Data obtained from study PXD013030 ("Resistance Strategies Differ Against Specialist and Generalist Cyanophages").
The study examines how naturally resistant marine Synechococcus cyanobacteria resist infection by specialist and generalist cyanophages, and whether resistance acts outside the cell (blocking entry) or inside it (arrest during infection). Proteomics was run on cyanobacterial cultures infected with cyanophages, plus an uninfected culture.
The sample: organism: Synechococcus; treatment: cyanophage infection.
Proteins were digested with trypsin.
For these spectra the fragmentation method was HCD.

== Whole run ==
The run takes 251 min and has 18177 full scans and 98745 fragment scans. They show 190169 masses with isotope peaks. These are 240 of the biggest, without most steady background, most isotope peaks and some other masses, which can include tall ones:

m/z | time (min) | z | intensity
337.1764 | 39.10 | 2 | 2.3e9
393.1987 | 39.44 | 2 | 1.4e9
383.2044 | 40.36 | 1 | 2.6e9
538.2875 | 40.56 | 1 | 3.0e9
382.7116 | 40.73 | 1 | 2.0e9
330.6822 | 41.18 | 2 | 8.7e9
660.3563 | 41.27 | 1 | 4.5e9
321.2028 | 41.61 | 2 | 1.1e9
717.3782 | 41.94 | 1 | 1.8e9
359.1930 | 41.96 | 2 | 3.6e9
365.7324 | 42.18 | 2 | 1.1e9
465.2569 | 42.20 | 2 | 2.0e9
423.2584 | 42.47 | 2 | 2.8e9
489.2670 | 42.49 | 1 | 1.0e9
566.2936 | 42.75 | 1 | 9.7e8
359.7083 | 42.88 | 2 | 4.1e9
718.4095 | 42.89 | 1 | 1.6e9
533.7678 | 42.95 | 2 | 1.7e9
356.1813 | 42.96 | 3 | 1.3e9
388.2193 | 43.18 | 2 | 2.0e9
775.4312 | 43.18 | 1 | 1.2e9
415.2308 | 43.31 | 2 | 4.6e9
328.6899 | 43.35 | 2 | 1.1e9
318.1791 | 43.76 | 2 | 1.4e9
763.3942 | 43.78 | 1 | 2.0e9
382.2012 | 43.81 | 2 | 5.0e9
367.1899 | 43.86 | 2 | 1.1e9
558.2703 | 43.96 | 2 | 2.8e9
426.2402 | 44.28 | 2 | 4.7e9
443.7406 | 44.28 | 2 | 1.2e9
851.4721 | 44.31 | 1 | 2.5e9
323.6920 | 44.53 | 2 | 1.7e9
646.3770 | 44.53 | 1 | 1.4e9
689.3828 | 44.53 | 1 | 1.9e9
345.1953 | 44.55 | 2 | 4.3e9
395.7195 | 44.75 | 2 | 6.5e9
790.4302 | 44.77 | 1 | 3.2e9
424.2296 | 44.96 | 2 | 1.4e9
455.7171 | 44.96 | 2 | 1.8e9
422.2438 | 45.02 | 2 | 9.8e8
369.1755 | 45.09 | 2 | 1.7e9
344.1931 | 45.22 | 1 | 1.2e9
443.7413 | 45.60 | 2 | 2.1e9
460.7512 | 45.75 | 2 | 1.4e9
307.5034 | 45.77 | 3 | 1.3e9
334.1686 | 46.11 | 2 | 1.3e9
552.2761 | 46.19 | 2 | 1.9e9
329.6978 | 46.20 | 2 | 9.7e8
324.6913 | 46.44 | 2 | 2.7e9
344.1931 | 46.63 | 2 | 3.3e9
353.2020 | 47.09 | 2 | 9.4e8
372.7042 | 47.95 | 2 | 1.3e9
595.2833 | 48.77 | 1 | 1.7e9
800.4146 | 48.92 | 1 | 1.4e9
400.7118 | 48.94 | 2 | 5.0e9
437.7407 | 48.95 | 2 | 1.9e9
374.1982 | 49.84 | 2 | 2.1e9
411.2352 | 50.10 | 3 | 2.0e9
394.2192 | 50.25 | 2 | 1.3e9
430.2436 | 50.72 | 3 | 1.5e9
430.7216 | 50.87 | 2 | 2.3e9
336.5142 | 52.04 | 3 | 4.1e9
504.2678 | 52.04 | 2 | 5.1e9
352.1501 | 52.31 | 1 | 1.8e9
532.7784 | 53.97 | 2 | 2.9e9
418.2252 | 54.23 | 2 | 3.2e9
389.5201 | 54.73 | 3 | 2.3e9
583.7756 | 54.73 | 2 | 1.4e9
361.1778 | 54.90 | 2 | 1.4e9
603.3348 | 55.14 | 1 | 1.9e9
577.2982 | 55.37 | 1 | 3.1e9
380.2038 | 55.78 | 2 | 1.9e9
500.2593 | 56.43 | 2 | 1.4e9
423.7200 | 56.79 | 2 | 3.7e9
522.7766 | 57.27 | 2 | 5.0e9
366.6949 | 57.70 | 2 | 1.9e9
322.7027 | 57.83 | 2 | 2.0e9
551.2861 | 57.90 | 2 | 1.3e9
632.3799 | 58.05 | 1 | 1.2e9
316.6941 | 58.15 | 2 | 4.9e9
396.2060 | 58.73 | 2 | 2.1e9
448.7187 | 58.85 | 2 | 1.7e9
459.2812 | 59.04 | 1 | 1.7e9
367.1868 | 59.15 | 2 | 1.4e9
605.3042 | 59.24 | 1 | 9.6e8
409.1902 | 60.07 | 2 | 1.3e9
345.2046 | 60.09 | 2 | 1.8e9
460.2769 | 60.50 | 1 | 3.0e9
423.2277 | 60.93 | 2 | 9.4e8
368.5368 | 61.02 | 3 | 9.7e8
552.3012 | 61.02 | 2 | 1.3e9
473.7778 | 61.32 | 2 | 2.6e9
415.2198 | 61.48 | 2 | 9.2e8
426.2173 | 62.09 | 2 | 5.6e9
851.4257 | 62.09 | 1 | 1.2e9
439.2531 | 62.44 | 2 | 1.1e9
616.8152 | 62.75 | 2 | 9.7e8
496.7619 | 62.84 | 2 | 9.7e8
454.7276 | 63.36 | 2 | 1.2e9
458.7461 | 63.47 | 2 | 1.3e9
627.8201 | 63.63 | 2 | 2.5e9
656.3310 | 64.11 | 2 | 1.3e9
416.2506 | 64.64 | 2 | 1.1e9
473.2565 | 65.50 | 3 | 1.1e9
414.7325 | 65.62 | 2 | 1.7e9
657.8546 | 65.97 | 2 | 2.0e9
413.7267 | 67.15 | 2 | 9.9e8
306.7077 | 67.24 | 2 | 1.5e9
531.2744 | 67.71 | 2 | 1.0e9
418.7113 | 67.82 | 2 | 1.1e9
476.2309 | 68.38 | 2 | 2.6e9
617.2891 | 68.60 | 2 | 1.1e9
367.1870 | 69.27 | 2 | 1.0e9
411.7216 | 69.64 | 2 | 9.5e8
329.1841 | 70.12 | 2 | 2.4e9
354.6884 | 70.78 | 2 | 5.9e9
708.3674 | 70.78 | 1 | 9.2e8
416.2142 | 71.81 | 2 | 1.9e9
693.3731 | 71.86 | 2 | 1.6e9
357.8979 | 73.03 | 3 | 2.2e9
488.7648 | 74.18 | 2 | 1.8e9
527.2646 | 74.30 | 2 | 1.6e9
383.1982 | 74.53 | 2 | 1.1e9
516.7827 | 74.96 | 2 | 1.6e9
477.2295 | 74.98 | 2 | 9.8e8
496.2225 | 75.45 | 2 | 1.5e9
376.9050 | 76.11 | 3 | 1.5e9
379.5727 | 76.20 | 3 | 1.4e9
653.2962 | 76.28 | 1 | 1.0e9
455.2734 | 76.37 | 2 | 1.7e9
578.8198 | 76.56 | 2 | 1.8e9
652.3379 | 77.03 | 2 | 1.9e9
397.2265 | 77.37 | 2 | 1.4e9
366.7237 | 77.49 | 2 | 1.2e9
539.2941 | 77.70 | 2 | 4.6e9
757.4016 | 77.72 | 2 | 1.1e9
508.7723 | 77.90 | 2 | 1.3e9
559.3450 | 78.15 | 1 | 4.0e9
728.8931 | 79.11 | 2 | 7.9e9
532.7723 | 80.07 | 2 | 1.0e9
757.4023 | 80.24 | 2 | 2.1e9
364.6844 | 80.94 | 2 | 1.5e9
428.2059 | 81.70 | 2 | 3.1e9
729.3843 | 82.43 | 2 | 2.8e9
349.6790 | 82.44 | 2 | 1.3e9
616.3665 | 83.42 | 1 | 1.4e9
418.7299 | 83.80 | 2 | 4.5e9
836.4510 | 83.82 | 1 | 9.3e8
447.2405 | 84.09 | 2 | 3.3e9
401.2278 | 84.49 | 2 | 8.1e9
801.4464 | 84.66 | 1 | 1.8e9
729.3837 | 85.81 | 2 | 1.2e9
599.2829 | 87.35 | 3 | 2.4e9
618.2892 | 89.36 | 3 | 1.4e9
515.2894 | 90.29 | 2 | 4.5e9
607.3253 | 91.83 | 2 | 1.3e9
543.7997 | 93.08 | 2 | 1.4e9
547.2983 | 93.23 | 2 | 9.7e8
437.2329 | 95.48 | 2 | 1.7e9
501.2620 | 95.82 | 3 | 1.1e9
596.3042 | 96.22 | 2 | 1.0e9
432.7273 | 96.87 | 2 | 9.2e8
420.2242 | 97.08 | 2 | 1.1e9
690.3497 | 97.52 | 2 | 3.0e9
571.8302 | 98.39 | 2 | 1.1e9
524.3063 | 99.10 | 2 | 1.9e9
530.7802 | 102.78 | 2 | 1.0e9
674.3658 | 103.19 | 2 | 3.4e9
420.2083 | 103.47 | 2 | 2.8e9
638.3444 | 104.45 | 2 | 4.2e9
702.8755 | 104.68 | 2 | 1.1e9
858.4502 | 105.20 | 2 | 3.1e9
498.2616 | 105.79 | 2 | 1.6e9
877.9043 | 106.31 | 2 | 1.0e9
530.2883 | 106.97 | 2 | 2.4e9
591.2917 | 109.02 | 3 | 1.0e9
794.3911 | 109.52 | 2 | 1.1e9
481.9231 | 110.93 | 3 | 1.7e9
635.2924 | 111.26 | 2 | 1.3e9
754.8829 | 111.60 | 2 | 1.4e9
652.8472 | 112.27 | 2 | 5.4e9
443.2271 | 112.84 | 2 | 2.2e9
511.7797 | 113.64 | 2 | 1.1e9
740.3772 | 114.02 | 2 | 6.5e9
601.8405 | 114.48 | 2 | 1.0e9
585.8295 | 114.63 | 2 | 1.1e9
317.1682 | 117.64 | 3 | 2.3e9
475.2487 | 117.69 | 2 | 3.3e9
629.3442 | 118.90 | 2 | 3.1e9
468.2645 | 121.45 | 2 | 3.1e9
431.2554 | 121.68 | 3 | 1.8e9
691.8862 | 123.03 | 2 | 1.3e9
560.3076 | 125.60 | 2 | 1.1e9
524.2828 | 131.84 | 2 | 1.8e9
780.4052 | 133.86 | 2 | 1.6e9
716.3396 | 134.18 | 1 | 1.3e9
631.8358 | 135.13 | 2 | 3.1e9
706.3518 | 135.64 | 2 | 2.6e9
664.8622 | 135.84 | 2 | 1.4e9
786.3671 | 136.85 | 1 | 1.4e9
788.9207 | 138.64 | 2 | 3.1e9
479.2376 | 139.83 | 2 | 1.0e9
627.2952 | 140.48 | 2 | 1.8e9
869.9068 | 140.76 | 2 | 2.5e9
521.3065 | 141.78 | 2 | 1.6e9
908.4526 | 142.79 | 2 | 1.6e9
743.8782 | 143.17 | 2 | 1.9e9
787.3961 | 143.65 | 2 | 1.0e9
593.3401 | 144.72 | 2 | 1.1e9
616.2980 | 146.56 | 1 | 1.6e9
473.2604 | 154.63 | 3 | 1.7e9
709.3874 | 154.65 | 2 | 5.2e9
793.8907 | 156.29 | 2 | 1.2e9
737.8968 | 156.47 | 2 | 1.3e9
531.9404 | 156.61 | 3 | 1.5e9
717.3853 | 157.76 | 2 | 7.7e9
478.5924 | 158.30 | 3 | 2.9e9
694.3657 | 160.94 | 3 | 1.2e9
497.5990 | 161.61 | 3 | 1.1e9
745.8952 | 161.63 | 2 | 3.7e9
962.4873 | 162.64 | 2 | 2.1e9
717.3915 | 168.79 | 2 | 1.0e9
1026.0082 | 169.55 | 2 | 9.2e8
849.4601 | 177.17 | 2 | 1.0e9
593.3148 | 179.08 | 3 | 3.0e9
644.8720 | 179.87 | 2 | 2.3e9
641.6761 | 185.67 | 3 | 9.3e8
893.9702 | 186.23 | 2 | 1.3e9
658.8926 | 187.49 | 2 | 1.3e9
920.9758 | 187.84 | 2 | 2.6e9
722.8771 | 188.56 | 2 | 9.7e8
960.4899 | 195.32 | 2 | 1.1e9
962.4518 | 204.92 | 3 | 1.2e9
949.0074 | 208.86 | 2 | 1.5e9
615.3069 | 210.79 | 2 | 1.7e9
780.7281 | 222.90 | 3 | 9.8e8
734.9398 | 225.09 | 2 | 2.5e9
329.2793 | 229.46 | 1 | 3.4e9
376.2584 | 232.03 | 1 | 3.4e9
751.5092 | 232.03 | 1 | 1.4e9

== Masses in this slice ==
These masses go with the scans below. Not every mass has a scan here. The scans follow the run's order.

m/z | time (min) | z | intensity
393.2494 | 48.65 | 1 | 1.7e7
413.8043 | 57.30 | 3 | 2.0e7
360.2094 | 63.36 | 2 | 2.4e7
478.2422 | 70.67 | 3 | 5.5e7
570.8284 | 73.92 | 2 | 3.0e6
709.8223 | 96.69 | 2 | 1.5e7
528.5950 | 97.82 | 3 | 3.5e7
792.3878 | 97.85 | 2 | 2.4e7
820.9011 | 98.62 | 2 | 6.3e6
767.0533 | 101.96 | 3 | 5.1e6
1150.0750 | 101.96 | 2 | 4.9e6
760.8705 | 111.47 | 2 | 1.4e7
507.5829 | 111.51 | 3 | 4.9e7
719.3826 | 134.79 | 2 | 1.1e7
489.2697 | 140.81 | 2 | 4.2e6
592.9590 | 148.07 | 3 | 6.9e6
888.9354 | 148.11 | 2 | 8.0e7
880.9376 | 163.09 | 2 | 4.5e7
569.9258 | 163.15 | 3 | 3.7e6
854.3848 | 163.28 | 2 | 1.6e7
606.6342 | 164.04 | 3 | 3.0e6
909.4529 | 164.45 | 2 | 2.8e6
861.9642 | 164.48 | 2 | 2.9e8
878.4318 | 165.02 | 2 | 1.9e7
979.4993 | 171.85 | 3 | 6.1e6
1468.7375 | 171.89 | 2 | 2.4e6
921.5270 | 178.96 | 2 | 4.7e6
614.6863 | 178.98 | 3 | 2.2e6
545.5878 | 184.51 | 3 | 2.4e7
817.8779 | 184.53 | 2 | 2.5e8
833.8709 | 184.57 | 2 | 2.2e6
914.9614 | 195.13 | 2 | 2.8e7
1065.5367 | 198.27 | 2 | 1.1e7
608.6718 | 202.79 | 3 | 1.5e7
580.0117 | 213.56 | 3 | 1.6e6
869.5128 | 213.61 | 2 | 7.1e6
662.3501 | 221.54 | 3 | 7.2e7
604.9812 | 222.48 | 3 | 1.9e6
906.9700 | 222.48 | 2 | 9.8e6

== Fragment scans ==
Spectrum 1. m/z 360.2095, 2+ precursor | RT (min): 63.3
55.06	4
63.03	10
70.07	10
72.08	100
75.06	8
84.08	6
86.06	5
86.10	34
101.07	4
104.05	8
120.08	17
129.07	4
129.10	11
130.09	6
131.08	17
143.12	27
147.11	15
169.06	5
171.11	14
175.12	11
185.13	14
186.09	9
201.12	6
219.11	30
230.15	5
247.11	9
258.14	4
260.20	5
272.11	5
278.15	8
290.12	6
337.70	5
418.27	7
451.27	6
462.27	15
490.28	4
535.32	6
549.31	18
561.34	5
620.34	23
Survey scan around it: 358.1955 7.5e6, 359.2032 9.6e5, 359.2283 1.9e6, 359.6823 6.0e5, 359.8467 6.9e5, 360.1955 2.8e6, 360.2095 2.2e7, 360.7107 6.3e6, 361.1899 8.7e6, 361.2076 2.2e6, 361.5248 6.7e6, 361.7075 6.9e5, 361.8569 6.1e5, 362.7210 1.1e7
Candidate peptides: {"VAMSAIK": "very high, 98%"}
Labelled peaks:
  72.08 imm V
  84.08 imm K-NH3
  86.10 imm L/I
  104.05 imm M
  129.10 y1-H2O
  130.09 y1-NH3
  143.12 a2
  147.11 y1
  171.11 b2
  185.13 internal AI
  201.12 y4-NH3(2+)
  260.20 y2
  272.11 internal AMS-H2O
  290.12 internal AMS
  418.27 y4
  549.31 y5
  620.34 y6

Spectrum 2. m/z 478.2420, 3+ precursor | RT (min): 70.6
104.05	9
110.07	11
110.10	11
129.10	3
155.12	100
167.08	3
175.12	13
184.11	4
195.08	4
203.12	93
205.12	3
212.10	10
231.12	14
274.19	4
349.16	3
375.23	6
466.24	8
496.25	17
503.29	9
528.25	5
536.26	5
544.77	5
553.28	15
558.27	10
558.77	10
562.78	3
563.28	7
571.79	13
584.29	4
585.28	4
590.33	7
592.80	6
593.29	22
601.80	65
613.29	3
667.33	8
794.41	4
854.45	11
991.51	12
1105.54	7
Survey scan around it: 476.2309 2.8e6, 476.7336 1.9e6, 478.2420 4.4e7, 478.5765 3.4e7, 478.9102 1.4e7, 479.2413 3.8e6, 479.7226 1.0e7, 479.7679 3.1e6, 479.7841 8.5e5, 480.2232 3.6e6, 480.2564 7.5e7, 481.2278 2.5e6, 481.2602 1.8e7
Candidate peptides: {"PAPRSSRSSGSTSR": "very low, 25%", "QTEAAADLEAAVDK as its M+1 isotope": "very low, 15%"}
The fragments do not clearly separate these candidates.
Labelled peaks for the leading candidate:
  175.12 y1
  584.29 y11(2+)

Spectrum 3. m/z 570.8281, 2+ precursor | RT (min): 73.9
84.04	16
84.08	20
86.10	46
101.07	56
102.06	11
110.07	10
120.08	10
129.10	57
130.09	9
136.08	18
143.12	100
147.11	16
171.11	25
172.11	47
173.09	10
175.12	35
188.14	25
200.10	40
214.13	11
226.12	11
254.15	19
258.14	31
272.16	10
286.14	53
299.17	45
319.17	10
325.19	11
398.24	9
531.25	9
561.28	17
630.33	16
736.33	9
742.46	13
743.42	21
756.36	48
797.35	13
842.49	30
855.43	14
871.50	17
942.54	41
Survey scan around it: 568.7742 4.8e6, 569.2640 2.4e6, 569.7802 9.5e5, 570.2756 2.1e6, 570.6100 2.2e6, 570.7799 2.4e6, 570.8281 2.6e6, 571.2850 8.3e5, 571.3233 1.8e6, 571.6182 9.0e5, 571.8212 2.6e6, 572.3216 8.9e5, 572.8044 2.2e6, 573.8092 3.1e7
Candidate peptides: {"(+57.02)-LQVIAQQQR": "high, 85%"}
Labelled peaks:
  84.04 imm Q-NH3
  86.10 imm L/I
  101.07 imm Q
  143.12 a1
  171.11 b1
  175.12 y1
  299.17 b2
  398.24 b3
  630.33 y5
  743.42 y6
  842.49 y7

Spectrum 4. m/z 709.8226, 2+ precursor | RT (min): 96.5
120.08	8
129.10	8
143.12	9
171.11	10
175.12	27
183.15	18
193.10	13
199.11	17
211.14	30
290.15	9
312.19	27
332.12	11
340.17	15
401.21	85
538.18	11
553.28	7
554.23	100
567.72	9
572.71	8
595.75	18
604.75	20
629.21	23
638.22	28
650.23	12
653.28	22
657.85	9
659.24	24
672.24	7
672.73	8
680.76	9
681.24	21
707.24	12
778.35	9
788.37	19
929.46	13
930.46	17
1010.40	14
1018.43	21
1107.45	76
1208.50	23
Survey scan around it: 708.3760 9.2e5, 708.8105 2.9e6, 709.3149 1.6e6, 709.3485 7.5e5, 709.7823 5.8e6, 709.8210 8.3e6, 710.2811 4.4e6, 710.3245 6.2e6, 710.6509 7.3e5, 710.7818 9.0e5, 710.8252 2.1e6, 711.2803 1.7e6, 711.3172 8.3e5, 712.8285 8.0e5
Candidate peptides: {"LPTPGC(+57.02)YNDPER": "very high, 99%"}
Labelled peaks:
  171.11 internal PT-CO
  175.12 y1
  183.15 a2
  199.11 internal PT
  211.14 b2
  312.19 b3
  401.21 y3
  554.23 y9(2+)
  595.75 y10-H2O(2+)
  604.75 y10(2+)
  653.28 y11(2+)
  707.24 internal PGC(+57.02)YND
  1010.40 y8
  1018.43 b9
  1107.45 y9
  1208.50 y10

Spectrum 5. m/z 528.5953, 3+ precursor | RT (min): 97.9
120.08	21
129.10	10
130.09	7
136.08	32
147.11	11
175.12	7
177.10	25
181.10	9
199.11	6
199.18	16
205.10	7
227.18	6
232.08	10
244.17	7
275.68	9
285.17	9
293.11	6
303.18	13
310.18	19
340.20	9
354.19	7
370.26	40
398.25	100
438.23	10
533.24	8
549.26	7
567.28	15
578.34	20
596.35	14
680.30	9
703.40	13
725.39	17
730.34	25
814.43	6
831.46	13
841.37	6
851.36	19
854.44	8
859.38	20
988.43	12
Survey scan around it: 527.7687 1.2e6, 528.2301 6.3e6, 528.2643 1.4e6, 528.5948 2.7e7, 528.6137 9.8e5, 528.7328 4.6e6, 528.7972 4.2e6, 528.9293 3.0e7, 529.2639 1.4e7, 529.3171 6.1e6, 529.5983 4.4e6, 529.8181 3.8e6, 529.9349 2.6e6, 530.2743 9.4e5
Candidate peptides: {"RAGIPTEEYEQYK": "very high, 99%"}
Labelled peaks:
  129.10 y1-H2O
  130.09 y1-NH3
  136.08 imm Y
  147.11 y1
  181.10 internal PT-H2O
  199.11 internal PT
  285.17 b3
  293.11 internal EY
  310.18 y2
  354.19 b7-H2O(2+)
  370.26 a4
  398.25 b4
  438.23 y3
  549.26 y4-H2O
  567.28 y4
  578.34 b6-H2O
  596.35 b6
  725.39 b7
  730.34 y5
  841.37 y6-H2O
  854.44 b8
  859.38 y6
  988.43 y7

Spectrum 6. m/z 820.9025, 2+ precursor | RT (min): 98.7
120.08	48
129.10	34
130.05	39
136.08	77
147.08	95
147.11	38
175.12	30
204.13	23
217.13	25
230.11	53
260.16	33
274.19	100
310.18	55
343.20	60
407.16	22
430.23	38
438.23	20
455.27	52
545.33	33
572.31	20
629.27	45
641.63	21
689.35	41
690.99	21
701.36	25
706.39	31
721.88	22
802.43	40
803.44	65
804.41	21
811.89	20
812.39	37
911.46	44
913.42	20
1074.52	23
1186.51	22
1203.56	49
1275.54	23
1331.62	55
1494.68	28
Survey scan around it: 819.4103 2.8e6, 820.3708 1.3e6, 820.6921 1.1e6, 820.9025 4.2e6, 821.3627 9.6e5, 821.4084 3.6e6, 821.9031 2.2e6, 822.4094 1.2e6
Candidate peptides: {"(+57.02)-RAGIPTEEYEQYK": "very low, 35%"}
Labelled peaks:
  129.10 y1-H2O
  136.08 imm Y
  147.11 y1
  310.18 y2
  438.23 y3
  455.27 b4
  811.89 precursor-H2O(2+)
  812.39 precursor-NH3(2+)
  911.46 b8
  1074.52 b9
  1186.51 y9
  1203.56 b10
  1331.62 b11
  1494.68 b12

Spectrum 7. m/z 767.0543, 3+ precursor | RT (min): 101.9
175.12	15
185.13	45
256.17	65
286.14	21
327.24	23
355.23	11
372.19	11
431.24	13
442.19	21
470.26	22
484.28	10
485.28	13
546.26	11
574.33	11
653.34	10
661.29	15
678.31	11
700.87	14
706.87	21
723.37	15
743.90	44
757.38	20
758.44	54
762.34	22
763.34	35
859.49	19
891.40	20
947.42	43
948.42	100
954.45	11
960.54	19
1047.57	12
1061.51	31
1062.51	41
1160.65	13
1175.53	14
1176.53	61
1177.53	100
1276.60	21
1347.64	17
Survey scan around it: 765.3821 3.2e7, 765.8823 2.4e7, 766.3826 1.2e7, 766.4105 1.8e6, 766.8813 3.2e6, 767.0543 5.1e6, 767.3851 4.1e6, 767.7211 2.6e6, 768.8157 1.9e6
Candidate peptides: {"SPEQPLASSGPSNSTTPNTTVVK": "high, 90%"}
Labelled peaks:
  286.14 a3
  327.24 y3-H2O
  442.19 b4
  723.37 b7
  758.44 y7
  859.49 y8
  954.45 b10
  960.54 y9
  1047.57 y10

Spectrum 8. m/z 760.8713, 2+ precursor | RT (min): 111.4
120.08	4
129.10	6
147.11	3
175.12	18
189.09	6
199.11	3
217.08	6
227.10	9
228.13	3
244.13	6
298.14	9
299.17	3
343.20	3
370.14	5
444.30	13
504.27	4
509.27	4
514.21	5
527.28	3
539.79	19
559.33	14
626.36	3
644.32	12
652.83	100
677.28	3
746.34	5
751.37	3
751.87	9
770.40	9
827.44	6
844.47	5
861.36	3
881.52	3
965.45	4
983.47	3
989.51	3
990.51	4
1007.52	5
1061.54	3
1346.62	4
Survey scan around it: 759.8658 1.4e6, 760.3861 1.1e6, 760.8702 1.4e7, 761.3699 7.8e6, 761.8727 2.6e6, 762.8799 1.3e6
Candidate peptides: {"SEPEAYGIDDLRR": "very high, 99%"}
Labelled peaks:
  175.12 y1
  189.09 a2
  199.11 internal EP-CO
  217.08 b2
  227.10 internal EP
  298.14 internal PEA
  444.30 y3
  504.27 y8(2+)
  514.21 b5
  539.79 y9(2+)
  559.33 y4
  644.32 y11-NH3(2+)
  652.83 y11(2+)
  677.28 b6
  751.87 precursor-H2O(2+)
  827.44 y7-NH3
  844.47 y7
  989.51 y8-H2O
  990.51 y8-NH3
  1007.52 y8
  1061.54 y9-NH3
  1346.62 b12

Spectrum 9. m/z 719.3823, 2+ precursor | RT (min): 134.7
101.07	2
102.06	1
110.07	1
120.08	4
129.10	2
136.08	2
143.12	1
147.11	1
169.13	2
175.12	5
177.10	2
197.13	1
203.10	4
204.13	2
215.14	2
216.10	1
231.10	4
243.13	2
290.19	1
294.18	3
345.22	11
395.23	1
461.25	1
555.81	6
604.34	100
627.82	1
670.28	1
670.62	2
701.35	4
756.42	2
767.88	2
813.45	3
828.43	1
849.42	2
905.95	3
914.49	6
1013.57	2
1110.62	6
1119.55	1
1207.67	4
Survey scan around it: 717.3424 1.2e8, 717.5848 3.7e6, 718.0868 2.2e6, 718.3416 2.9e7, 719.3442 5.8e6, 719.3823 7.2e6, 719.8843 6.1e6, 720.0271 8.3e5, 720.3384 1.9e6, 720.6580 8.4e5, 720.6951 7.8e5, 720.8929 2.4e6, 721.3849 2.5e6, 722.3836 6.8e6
Candidate peptides: {"TEPPVTGPELLER": "very high, 99%"}
Labelled peaks:
  102.06 imm E
  169.13 internal PV-CO
  175.12 y1
  197.13 internal PV
  203.10 a2
  215.14 internal EL-CO
  231.10 b2
  243.13 internal EL
  294.18 internal PPV
  395.23 internal PPVT
  555.81 y10(2+)
  604.34 y11(2+)
  756.42 y6
  813.45 y7
  914.49 y8
  1110.62 y10
  1207.67 y11

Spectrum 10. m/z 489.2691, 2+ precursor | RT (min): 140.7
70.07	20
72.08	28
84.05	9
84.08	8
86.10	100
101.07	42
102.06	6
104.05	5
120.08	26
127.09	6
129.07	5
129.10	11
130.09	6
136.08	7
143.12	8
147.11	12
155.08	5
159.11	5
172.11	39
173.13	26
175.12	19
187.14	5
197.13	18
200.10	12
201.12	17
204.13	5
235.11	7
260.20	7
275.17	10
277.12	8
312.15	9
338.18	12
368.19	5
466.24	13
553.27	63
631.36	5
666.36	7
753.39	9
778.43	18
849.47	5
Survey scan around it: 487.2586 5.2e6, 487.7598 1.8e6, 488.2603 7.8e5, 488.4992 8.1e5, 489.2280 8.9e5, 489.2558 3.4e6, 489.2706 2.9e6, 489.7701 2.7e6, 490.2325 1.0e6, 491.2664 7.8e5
Candidate peptides: {"(+57.02)-AAFEIELK": "moderate, 70%"}
Labelled peaks:
  84.05 imm E-H2O
  84.08 imm K-NH3
  86.10 imm L/I
  101.07 a1
  102.06 imm E
  120.08 imm F
  129.07 b1
  129.10 y1-H2O
  130.09 y1-NH3
  147.11 y1
  172.11 a2
  200.10 b2
  260.20 y2
  277.12 internal FE
  631.36 y5
  778.43 y6
  849.47 y7

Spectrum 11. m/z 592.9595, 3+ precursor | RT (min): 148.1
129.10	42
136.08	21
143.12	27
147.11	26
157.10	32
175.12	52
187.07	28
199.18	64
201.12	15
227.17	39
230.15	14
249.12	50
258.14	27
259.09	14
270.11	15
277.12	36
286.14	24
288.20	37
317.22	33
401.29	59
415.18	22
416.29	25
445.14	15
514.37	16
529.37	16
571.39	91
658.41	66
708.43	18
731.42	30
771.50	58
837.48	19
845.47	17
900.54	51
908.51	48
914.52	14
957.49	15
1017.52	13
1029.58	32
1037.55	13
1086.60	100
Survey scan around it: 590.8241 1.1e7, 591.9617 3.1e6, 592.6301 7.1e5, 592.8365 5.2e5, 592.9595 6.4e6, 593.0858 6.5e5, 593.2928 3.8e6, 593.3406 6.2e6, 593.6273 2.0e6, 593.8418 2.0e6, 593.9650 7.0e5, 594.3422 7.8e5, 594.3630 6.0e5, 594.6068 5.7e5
Candidate peptides: {"LLEEGM(+15.99)AGDNC(+57.02)GLLLR": "very high, 99%"}
Labelled peaks:
  175.12 y1
  199.18 a2
  227.17 b2
  288.20 y2
  401.29 y3
  514.37 y4
  571.39 y5
  731.42 y6
  845.47 y7
  1017.52 y9
Apparently also in the isolation window: VGEEIEIVGIK (2+, m/z 593.34): y1 147.11, b2 157.10, b3 286.14, y3 317.22, b4 415.18, y4 416.29, y5 529.37, y6 658.41, y7 771.50, y8 900.54, y9 1029.58, y10 1086.60

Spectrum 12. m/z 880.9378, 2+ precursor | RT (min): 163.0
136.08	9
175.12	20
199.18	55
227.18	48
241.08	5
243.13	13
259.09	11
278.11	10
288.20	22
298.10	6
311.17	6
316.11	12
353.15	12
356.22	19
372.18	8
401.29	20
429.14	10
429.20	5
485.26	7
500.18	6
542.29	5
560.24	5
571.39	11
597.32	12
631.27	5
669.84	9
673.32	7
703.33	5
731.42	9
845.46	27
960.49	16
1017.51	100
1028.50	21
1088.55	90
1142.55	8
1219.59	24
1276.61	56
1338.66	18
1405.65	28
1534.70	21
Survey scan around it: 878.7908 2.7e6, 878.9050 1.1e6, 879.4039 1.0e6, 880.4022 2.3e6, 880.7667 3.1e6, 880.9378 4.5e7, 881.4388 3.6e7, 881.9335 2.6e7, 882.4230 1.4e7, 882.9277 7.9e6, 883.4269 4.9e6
Relative to scan 11, the neutral mass is about 16.00 Da lighter. The peaks in common include that scan's b2, y1, y2, y3, y5, y6, y7 and y9.
Candidate peptides: {"LLEEGMAGDNC(+57.02)GLLLR": "very high, 99%"}
Labelled peaks:
  175.12 y1
  199.18 a2
  227.18 b2
  241.08 internal EE-H2O
  243.13 internal LE
  259.09 internal EE
  288.20 y2
  298.10 internal EEG-H2O
  316.11 internal EEG
  356.22 b3
  372.18 internal LEE
  401.29 y3
  429.20 internal LEEG
  485.26 b4
  571.39 y5
  673.32 b6
  703.33 y13(2+)
  731.42 y6
  845.46 y7
  960.49 y8
  1017.51 y9
  1088.55 y10
  1219.59 y11
  1276.61 y12
  1405.65 y13
  1534.70 y14

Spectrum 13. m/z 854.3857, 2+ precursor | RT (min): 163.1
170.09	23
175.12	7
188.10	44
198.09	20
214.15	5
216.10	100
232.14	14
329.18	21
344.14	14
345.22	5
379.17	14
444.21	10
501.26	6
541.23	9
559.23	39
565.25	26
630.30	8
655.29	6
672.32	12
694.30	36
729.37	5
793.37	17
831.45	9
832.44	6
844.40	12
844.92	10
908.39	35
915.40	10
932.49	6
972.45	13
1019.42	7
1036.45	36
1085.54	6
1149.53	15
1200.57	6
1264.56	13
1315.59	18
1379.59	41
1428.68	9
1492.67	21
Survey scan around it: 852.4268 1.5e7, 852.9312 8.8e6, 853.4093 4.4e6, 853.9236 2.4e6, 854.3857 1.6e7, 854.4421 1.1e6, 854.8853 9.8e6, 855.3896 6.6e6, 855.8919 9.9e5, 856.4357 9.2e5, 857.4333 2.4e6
Candidate peptides: {"(+57.02)-SAIDDLQDVEWM(+15.99)GR": "moderate, 70%"}
Labelled peaks:
  175.12 y1
  188.10 a2
  198.09 b2-H2O
  216.10 b2
  232.14 y2
  329.18 b3
  344.14 internal IDD
  379.17 y3
  444.21 b4
  501.26 y4-CH4SO
  541.23 b5-H2O
  559.23 b5
  565.25 y4
  630.30 y5-CH4SO
  672.32 b6
  694.30 y5
  729.37 y6-CH4SO
  793.37 y6
  844.40 y7-CH4SO
  908.39 y7
  915.40 b8
  972.45 y8-CH4SO
  1019.42 y8-NH3
  1036.45 y8
  1085.54 y9-CH4SO
  1149.53 y9
  1200.57 y10-CH4SO
  1264.56 y10
  1315.59 y11-CH4SO
  1379.59 y11
  1428.68 y12-CH4SO
  1492.67 y12

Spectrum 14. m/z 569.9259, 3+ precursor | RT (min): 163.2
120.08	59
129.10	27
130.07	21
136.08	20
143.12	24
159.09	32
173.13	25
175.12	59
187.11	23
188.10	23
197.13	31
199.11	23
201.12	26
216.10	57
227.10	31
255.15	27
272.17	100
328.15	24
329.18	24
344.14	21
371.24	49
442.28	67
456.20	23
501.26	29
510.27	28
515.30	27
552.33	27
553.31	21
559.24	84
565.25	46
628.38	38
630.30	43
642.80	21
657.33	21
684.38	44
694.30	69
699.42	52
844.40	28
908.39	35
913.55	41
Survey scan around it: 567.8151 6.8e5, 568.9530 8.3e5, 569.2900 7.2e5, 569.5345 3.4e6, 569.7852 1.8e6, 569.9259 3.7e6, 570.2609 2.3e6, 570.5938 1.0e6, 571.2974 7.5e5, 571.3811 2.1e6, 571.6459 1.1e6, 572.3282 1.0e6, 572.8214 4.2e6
Candidate peptides: {"(+57.02)-SAIDDLQDVEWM(+15.99)GR": "low, 60%", "(+57.02)-SAIDDLQDVEW(+15.99)MGR": "very low, 10%"}
The doubt is over which residue is modified.
Labelled peaks for the leading candidate:
  159.09 imm W
  175.12 y1
  188.10 a2
  216.10 b2
  329.18 b3
  344.14 internal IDD
  501.26 y4-CH4SO
  559.24 b5
  565.25 y4
  630.30 y5-CH4SO
  694.30 y5
  844.40 y7-CH4SO
  908.39 y7

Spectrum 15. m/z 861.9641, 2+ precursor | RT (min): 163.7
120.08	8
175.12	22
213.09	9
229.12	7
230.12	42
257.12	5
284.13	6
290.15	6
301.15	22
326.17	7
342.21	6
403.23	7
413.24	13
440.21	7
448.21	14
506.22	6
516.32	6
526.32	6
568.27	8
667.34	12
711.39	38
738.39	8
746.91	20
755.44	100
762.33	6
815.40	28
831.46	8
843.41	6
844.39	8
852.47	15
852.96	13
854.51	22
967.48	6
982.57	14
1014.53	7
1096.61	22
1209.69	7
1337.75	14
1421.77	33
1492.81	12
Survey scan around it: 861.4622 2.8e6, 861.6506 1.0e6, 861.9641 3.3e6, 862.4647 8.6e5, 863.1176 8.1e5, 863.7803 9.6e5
Candidate peptides: {"QQQ(+0.98)PLLDLQAQIGGGR": "very low, 25%", "QQQPLLDLQAQIGGGR as its M+1 isotope": "very low, 15%"}
Deamidation and a 13C precursor both add about 1 Da.
Labelled peaks for the leading candidate:
  257.12 b2
  852.96 precursor-H2O(2+)
  1014.53 y10
  1337.75 y13

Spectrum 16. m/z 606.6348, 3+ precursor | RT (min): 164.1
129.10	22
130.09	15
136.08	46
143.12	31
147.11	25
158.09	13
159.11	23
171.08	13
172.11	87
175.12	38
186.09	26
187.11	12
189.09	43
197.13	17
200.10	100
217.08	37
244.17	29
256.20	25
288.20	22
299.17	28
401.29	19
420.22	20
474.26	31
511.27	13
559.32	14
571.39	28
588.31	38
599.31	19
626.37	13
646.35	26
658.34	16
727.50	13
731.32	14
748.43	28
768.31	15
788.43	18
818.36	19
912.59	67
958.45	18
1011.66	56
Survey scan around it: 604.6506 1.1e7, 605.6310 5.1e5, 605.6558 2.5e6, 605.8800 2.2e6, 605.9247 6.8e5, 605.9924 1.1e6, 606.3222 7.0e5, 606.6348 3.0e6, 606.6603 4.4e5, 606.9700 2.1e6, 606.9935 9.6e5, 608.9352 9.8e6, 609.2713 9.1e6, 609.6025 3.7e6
Candidate peptides: {"(+57.02)-LLEEGMAGDNC(+57.02)GLLLR": "very low, 35%"}
Labelled peaks:
  143.12 a1
  158.09 y1-NH3
  175.12 y1
  256.20 a2
  288.20 y2
  401.29 y3
  571.39 y5
  599.31 b5

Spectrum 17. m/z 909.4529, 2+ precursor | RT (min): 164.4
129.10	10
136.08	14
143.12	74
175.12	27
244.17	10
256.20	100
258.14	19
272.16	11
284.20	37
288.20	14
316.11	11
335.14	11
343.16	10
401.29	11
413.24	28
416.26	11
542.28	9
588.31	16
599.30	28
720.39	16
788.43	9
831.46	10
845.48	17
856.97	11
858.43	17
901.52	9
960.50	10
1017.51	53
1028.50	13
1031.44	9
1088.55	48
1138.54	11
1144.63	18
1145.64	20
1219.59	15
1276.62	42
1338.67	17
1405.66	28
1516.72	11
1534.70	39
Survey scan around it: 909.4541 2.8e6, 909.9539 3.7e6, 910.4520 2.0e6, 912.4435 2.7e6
Compared with scan 12, the neutral mass is about 57.03 Da heavier. The peaks in common include scan 12's y3, y8, y9, y10, y11, y12, y13 and y14. Shifted by that mass: scan 12's b3 to 413.24, b4 to 542.28.
Candidate peptides: {"(+57.02)-LLEEGMAGDNC(+57.02)GLLLR": "low, 60%"}
Labelled peaks:
  143.12 a1
  175.12 y1
  256.20 a2
  284.20 b2
  288.20 y2
  316.11 internal EEG
  401.29 y3
  413.24 b3
  542.28 b4
  599.30 b5
  960.50 y8
  1017.51 y9
  1088.55 y10
  1219.59 y11
  1276.62 y12
  1405.66 y13
  1534.70 y14

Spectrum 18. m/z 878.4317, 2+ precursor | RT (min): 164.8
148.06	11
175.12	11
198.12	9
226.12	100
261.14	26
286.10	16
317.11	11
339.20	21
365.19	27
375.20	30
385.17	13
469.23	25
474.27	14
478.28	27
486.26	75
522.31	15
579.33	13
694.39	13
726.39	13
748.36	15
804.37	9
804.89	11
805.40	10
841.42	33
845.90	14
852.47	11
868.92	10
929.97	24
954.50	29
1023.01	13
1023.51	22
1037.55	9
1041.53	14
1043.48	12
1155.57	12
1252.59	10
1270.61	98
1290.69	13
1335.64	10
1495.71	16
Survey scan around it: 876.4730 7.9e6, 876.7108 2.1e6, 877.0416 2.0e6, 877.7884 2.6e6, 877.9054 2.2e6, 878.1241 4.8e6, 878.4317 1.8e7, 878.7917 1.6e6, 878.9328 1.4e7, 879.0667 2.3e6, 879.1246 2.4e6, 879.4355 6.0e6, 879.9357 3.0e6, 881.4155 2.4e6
Candidate peptides: {"VQHITFDLSGGDPQLE": "very high, 99%"}
Labelled peaks:
  148.06 y1
  198.12 internal PQ-CO
  226.12 internal PQ
  261.14 y2
  317.11 internal SGGD
  339.20 internal PQL
  365.19 b3
  469.23 y4-NH3
  478.28 b4
  486.26 y4
  579.33 b5
  726.39 b6
  748.36 b14(2+)
  804.89 b15(2+)
  841.42 b7
  954.50 b8
  1023.51 b9-H2O
  1041.53 b9
  1155.57 b11
  1252.59 b12-H2O
  1270.61 b12
  1495.71 b14

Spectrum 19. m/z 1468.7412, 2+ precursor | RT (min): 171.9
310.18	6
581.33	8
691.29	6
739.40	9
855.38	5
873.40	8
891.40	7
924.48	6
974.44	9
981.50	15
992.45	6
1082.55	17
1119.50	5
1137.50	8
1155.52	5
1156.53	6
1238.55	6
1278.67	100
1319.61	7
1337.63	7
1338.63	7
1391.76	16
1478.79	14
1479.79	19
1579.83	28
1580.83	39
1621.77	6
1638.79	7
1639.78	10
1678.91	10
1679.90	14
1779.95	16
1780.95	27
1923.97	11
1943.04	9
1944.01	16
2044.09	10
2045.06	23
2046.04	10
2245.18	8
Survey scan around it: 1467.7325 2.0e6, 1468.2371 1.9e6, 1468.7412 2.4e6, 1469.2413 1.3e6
Candidate peptides: {"STGETSQSLTYTVTSLPVTGGGASAGTIYK as its M+2 isotope": "very high, 99%"}
Labelled peaks:
  310.18 y2
  581.33 y5
  691.29 b7
  739.40 y7
  873.40 b9-H2O
  891.40 b9
  924.48 y10
  974.44 b10-H2O
  981.50 y11
  992.45 b10
  1082.55 y12
  1137.50 b11-H2O
  1155.52 b11
  1156.53 b11 13C
  1238.55 b12-H2O
  1278.67 y14
  1337.63 b13-H2O
  1338.63 b13-H2O 13C
  1391.76 y15
  1478.79 y16
  1479.79 y16 13C
  1579.83 y17
  1580.83 y17 13C
  1638.79 b16-H2O
  1639.78 b16-NH3
  1678.91 y18
  1679.90 y18 13C
  1779.95 y19
  1780.95 y19 13C

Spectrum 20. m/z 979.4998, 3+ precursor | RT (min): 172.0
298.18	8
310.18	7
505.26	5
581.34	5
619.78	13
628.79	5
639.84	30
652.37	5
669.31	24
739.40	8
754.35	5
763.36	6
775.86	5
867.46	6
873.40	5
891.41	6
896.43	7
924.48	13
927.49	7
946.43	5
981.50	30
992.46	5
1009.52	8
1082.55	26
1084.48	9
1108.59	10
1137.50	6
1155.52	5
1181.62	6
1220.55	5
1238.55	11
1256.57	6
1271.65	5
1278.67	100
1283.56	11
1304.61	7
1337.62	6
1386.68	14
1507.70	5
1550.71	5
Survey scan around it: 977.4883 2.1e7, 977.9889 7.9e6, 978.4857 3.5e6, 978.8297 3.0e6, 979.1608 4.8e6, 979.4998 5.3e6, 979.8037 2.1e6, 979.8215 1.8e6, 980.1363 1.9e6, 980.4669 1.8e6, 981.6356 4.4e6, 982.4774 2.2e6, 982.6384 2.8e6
Candidate peptides: {"STGETSQSLTYTVTSLPVTGGGASAGTIYK as its M+2 isotope": "high, 90%"}
Labelled peaks:
  298.18 internal SLP
  310.18 y2
  639.84 y14(2+)
  652.37 y6
  739.40 y7
  867.46 y9
  873.40 b9-H2O
  891.41 b9
  924.48 y10
  981.50 y11
  992.46 b10
  1082.55 y12
  1137.50 b11-H2O
  1155.52 b11
  1181.62 y13
  1238.55 b12-H2O
  1256.57 b12
  1271.65 y26-H2O(2+)
  1278.67 y14
  1337.62 b13-H2O

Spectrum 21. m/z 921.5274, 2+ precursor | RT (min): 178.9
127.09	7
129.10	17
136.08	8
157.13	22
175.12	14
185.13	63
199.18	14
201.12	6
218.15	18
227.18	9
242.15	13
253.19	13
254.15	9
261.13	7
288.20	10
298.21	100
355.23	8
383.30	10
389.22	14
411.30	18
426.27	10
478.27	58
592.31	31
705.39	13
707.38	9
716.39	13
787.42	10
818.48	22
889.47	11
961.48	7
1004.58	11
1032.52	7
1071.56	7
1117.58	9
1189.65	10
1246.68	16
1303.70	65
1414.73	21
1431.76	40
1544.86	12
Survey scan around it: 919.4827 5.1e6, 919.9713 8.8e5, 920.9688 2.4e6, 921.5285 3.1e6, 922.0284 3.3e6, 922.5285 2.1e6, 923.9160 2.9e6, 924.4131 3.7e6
Candidate peptides: {"ALLIQGGGQSVLLNPYKA": "very high, 99%"}
Labelled peaks:
  136.08 imm Y
  157.13 a2
  185.13 b2
  199.18 internal LL-CO
  201.12 y2-NH3
  218.15 y2
  227.18 internal LL
  242.15 internal IQ
  261.13 internal PY
  298.21 b3
  355.23 internal LIQ
  383.30 a4
  389.22 internal PYK
  411.30 b4
  478.27 y4
  592.31 y5
  705.39 y6
  707.38 y14-H2O(2+)
  716.39 y14(2+)
  818.48 y7
  1004.58 y9
  1189.65 y11
  1246.68 y12
  1303.70 y13
  1414.73 y14-NH3
  1431.76 y14
  1544.86 y15

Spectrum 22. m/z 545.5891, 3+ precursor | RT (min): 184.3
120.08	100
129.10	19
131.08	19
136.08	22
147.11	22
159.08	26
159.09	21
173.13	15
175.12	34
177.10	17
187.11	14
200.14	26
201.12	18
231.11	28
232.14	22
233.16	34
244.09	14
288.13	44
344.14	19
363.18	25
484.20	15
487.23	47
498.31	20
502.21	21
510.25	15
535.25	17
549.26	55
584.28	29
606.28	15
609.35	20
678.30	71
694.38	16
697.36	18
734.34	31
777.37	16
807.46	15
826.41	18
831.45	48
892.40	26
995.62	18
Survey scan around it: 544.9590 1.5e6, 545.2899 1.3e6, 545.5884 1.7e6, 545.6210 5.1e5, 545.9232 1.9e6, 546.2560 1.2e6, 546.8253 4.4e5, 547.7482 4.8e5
Candidate peptides: {"SAIDDLQDVEWMGR": "very high, 99%"}
Labelled peaks:
  131.08 a2
  159.08 b2
  159.09 imm W
  175.12 y1
  232.14 y2
  344.14 internal IDD
  363.18 y3
  484.20 b5-H2O
  502.21 b5
  549.26 y4
  678.30 y5
  777.37 y6
  892.40 y7

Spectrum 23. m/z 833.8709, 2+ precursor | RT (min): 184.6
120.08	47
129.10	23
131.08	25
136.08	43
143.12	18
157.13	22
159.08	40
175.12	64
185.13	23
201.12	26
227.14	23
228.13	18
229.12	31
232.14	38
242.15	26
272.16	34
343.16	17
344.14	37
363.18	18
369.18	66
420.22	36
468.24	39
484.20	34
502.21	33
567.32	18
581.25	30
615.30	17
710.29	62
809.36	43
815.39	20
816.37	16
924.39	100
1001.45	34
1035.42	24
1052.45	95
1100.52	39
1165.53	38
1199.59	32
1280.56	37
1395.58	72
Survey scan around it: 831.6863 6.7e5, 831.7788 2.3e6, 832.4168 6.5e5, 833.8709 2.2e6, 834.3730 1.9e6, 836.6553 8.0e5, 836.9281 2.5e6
Relative to scan 22, the neutral mass is about 31.98 Da heavier. Recurring here: that scan's b2, b5, y1, y2 and y3. Moved by the same mass: that scan's y4 to 581.25, y5 to 710.29, y6 to 809.36, y7 to 924.39.
Candidate peptides: {"SAIDDLQDVEW(+31.99)MGR": "high, 90%"}
Labelled peaks:
  131.08 a2
  157.13 internal AI-CO
  159.08 b2
  175.12 y1
  185.13 internal AI
  201.12 internal ID-CO
  229.12 internal ID
  232.14 y2
  242.15 internal LQ
  272.16 b3
  343.16 internal QDV
  344.14 internal IDD
  363.18 y3
  369.18 b4-H2O
  484.20 b5-H2O
  502.21 b5
  581.25 y4
  615.30 b6
  710.29 y5
  809.36 y6
  924.39 y7
  1035.42 y8-NH3
  1052.45 y8
  1165.53 y9
  1280.56 y10
  1395.58 y11

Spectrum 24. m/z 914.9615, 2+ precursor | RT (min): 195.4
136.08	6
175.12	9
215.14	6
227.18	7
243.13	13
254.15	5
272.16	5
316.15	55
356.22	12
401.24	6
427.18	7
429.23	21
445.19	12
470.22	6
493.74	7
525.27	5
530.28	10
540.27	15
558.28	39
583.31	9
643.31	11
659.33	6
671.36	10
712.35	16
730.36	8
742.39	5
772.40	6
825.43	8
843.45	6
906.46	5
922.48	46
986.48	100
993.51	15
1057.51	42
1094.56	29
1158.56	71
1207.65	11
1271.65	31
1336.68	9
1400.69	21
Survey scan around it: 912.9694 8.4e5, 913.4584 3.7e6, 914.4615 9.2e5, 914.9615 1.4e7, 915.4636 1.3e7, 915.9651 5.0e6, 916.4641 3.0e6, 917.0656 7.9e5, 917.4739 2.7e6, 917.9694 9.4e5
Candidate peptides: {"SDLLEITAPM(+15.99)VGTFYR": "very high, 99%"}
Labelled peaks:
  136.08 imm Y
  175.12 y1
  215.14 internal IT
  227.18 internal LL
  243.13 internal LE
  316.15 b3
  356.22 internal LLE
  401.24 a4
  429.23 b4
  493.74 y8(2+)
  530.28 a5
  540.27 b5-H2O
  558.28 b5
  643.31 y5
  671.36 b6
  742.39 y6
  772.40 b7
  825.43 b8-H2O
  843.45 b8
  922.48 y8-CH4SO
  986.48 y8
  993.51 y9-CH4SO
  1057.51 y9
  1094.56 y10-CH4SO
  1158.56 y10
  1207.65 y11-CH4SO
  1271.65 y11
  1336.68 y12-CH4SO
  1400.69 y12

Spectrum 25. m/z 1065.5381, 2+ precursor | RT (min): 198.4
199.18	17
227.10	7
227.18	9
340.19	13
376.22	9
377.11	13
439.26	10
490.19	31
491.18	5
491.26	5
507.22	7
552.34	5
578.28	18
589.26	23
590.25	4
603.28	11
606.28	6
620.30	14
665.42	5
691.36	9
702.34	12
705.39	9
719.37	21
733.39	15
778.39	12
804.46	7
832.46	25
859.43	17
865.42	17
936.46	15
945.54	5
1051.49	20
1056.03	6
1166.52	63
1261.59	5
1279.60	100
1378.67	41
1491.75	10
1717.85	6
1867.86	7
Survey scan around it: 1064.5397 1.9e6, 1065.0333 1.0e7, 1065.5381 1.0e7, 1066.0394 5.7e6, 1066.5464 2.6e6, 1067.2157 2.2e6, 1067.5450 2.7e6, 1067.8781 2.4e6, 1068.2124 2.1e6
Candidate peptides: none found

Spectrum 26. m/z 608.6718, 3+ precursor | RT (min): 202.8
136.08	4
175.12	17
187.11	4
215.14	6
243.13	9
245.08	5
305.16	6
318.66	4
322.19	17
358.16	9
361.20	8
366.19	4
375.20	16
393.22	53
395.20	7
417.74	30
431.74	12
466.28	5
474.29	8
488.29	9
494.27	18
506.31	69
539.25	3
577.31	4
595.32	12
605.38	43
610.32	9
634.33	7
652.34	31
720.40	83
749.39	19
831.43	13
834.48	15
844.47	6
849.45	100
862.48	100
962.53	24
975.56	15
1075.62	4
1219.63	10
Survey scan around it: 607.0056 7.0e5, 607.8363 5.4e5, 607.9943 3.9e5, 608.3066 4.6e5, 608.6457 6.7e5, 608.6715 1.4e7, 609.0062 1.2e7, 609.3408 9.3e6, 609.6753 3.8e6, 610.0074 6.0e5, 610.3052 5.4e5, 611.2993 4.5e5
Candidate peptides: {"GPLLEPNISGRITNANR as its M+2 isotope": "very low, 35%", "TVMTPLM(+15.99)ILYSRRAR": "very low, 10%"}
The fragments do not clearly separate these candidates.
Labelled peaks for the leading candidate:
  175.12 y1
  834.48 b8
  844.47 y7

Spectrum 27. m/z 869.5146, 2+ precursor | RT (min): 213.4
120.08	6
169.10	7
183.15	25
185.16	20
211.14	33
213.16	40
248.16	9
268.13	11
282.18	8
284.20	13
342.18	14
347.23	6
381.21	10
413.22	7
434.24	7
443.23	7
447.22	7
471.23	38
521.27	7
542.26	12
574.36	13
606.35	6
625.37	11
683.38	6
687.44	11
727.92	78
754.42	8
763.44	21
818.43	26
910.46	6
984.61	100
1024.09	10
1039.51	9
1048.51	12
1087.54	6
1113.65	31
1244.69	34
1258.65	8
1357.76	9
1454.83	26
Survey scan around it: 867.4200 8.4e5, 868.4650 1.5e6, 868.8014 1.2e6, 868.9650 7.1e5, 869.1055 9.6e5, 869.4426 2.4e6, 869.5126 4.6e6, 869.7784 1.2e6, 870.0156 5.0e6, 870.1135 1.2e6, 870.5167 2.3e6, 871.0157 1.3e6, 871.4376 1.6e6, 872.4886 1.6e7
Candidate peptides: {"VLAPLMEPSILGGIVTK": "very high, 99%"}
Labelled peaks:
  169.10 internal AP
  183.15 internal PL-CO
  185.16 a2
  211.14 internal PL
  213.16 b2
  248.16 y2
  282.18 internal LAP
  284.20 b3
  342.18 internal PLM
  347.23 y3
  471.23 internal PLME
  574.36 y6
  625.37 b6
  687.44 y7
  727.92 y14(2+)
  754.42 b7
  763.44 y15(2+)
  984.61 y10
  1113.65 y11
  1244.69 y12
  1454.83 y14

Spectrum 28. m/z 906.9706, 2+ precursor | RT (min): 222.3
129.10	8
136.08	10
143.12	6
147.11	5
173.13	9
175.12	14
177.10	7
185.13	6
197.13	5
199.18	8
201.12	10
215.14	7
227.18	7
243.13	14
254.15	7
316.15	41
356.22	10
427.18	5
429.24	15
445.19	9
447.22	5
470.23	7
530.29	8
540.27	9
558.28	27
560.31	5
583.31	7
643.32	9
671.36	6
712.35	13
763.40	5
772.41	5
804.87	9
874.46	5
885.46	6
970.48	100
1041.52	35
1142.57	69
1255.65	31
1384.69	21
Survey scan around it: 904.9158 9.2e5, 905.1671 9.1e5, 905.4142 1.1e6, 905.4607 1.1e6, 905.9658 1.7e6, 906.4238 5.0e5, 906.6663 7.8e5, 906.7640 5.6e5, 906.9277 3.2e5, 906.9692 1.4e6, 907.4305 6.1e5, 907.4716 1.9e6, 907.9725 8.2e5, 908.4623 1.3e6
Compared with scan 24, this peptide measures about 15.98 Da lighter. The peaks in common include scan 24's b3, b4, b5, b6, b7, y1 and y5. Moved by the same mass: scan 24's y8 to 970.48, y9 to 1041.52, y10 to 1142.57, y11 to 1255.65, y12 to 1384.69.
Candidate peptides: {"SDLLEITAPMVGTFYR": "high, 90%"}
Labelled peaks:
  136.08 imm Y
  175.12 y1
  197.13 internal IT-H2O
  199.18 internal LL-CO
  215.14 internal IT
  227.18 internal LL
  243.13 internal LE
  316.15 b3
  356.22 internal LLE
  429.24 b4
  530.29 a5
  540.27 b5-H2O
  558.28 b5
  643.32 y5
  671.36 b6
  772.41 b7
  970.48 y8
  1041.52 y9
  1142.57 y10
  1255.65 y11
  1384.69 y12

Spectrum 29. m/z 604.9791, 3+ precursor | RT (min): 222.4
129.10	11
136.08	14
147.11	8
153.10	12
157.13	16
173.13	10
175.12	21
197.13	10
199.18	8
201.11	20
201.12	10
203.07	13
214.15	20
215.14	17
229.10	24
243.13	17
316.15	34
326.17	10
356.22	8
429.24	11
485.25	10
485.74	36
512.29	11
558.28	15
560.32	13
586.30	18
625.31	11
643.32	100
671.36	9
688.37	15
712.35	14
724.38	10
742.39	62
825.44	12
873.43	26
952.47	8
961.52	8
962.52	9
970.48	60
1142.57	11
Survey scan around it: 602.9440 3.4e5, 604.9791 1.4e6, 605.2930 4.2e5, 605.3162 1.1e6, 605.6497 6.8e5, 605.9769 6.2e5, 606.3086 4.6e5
The same neutral mass as scan 28, in a different charge state and at about the same time. Recurring here: scan 28's b3, b4, b5, b6, y1, y5, y8 and y10.
Candidate peptides: {"SDLLEITAPMVGTFYR": "very high, 99%"}
Labelled peaks:
  136.08 imm Y
  175.12 y1
  197.13 internal IT-H2O
  201.11 internal PM-CO
  203.07 b2
  215.14 internal IT
  229.10 internal PM
  243.13 internal LE
  316.15 b3
  356.22 internal LLE
  429.24 b4
  485.25 y3
  485.74 y8(2+)
  558.28 b5
  586.30 y4
  625.31 y5-H2O
  643.32 y5
  671.36 b6
  724.38 y6-H2O
  742.39 y6
  825.44 b8-H2O
  873.43 y7
  952.47 y8-H2O
  970.48 y8
  1142.57 y10

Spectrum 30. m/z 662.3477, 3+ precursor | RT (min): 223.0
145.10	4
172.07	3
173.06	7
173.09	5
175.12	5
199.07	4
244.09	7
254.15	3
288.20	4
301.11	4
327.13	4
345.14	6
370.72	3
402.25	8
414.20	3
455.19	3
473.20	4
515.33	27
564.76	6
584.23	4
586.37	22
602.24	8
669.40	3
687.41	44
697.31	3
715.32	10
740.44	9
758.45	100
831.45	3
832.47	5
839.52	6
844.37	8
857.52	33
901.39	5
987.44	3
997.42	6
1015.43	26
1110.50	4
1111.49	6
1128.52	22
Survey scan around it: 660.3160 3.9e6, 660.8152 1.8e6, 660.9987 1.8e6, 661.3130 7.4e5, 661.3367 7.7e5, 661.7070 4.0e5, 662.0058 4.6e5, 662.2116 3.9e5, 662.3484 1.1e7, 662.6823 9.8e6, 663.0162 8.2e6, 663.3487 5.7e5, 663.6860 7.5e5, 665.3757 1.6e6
Candidate peptides: none found

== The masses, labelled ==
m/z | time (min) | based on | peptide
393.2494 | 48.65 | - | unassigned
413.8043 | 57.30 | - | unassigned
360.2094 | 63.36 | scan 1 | VAMSAIK
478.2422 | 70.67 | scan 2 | PAPRSSRSSGSTSR (only a guess)
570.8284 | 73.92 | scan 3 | (+57.02)-LQVIAQQQR
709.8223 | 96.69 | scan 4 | LPTPGC(+57.02)YNDPER
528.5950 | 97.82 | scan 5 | RAGIPTEEYEQYK
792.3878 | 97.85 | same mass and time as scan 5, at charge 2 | RAGIPTEEYEQYK
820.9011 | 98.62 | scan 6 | (+57.02)-RAGIPTEEYEQYK (only a guess)
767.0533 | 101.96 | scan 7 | SPEQPLASSGPSNSTTPNTTVVK
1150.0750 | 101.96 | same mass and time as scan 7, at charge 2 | SPEQPLASSGPSNSTTPNTTVVK
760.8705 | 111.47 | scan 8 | SEPEAYGIDDLRR
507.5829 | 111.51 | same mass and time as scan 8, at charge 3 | SEPEAYGIDDLRR
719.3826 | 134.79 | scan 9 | TEPPVTGPELLER
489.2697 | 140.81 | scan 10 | (+57.02)-AAFEIELK (uncertain)
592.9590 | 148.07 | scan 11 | LLEEGM(+15.99)AGDNC(+57.02)GLLLR
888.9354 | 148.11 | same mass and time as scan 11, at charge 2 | LLEEGM(+15.99)AGDNC(+57.02)GLLLR
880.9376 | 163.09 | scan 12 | LLEEGMAGDNC(+57.02)GLLLR
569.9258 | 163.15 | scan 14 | (+57.02)-SAIDDLQDVEWM(+15.99)GR (uncertain)
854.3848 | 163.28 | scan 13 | (+57.02)-SAIDDLQDVEWM(+15.99)GR (uncertain)
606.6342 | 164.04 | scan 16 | (+57.02)-LLEEGMAGDNC(+57.02)GLLLR (only a guess)
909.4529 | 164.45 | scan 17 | (+57.02)-LLEEGMAGDNC(+57.02)GLLLR (uncertain)
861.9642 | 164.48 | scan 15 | QQQ(+0.98)PLLDLQAQIGGGR (only a guess)
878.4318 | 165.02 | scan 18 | VQHITFDLSGGDPQLE
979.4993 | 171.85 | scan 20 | STGETSQSLTYTVTSLPVTGGGASAGTIYK as its M+2 isotope
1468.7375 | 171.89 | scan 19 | STGETSQSLTYTVTSLPVTGGGASAGTIYK as its M+2 isotope
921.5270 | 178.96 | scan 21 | ALLIQGGGQSVLLNPYKA
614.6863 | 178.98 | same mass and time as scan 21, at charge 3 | ALLIQGGGQSVLLNPYKA
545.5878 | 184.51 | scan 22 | SAIDDLQDVEWMGR
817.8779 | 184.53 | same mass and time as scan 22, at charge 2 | SAIDDLQDVEWMGR
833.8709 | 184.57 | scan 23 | SAIDDLQDVEW(+31.99)MGR
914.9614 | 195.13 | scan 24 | SDLLEITAPM(+15.99)VGTFYR
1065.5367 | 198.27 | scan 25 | unassigned
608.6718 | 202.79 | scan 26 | GPLLEPNISGRITNANR as its M+2 isotope (only a guess)
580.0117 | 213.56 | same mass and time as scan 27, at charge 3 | VLAPLMEPSILGGIVTK
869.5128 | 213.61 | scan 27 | VLAPLMEPSILGGIVTK
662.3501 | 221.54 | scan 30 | unassigned
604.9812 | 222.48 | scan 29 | SDLLEITAPMVGTFYR
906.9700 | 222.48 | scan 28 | SDLLEITAPMVGTFYR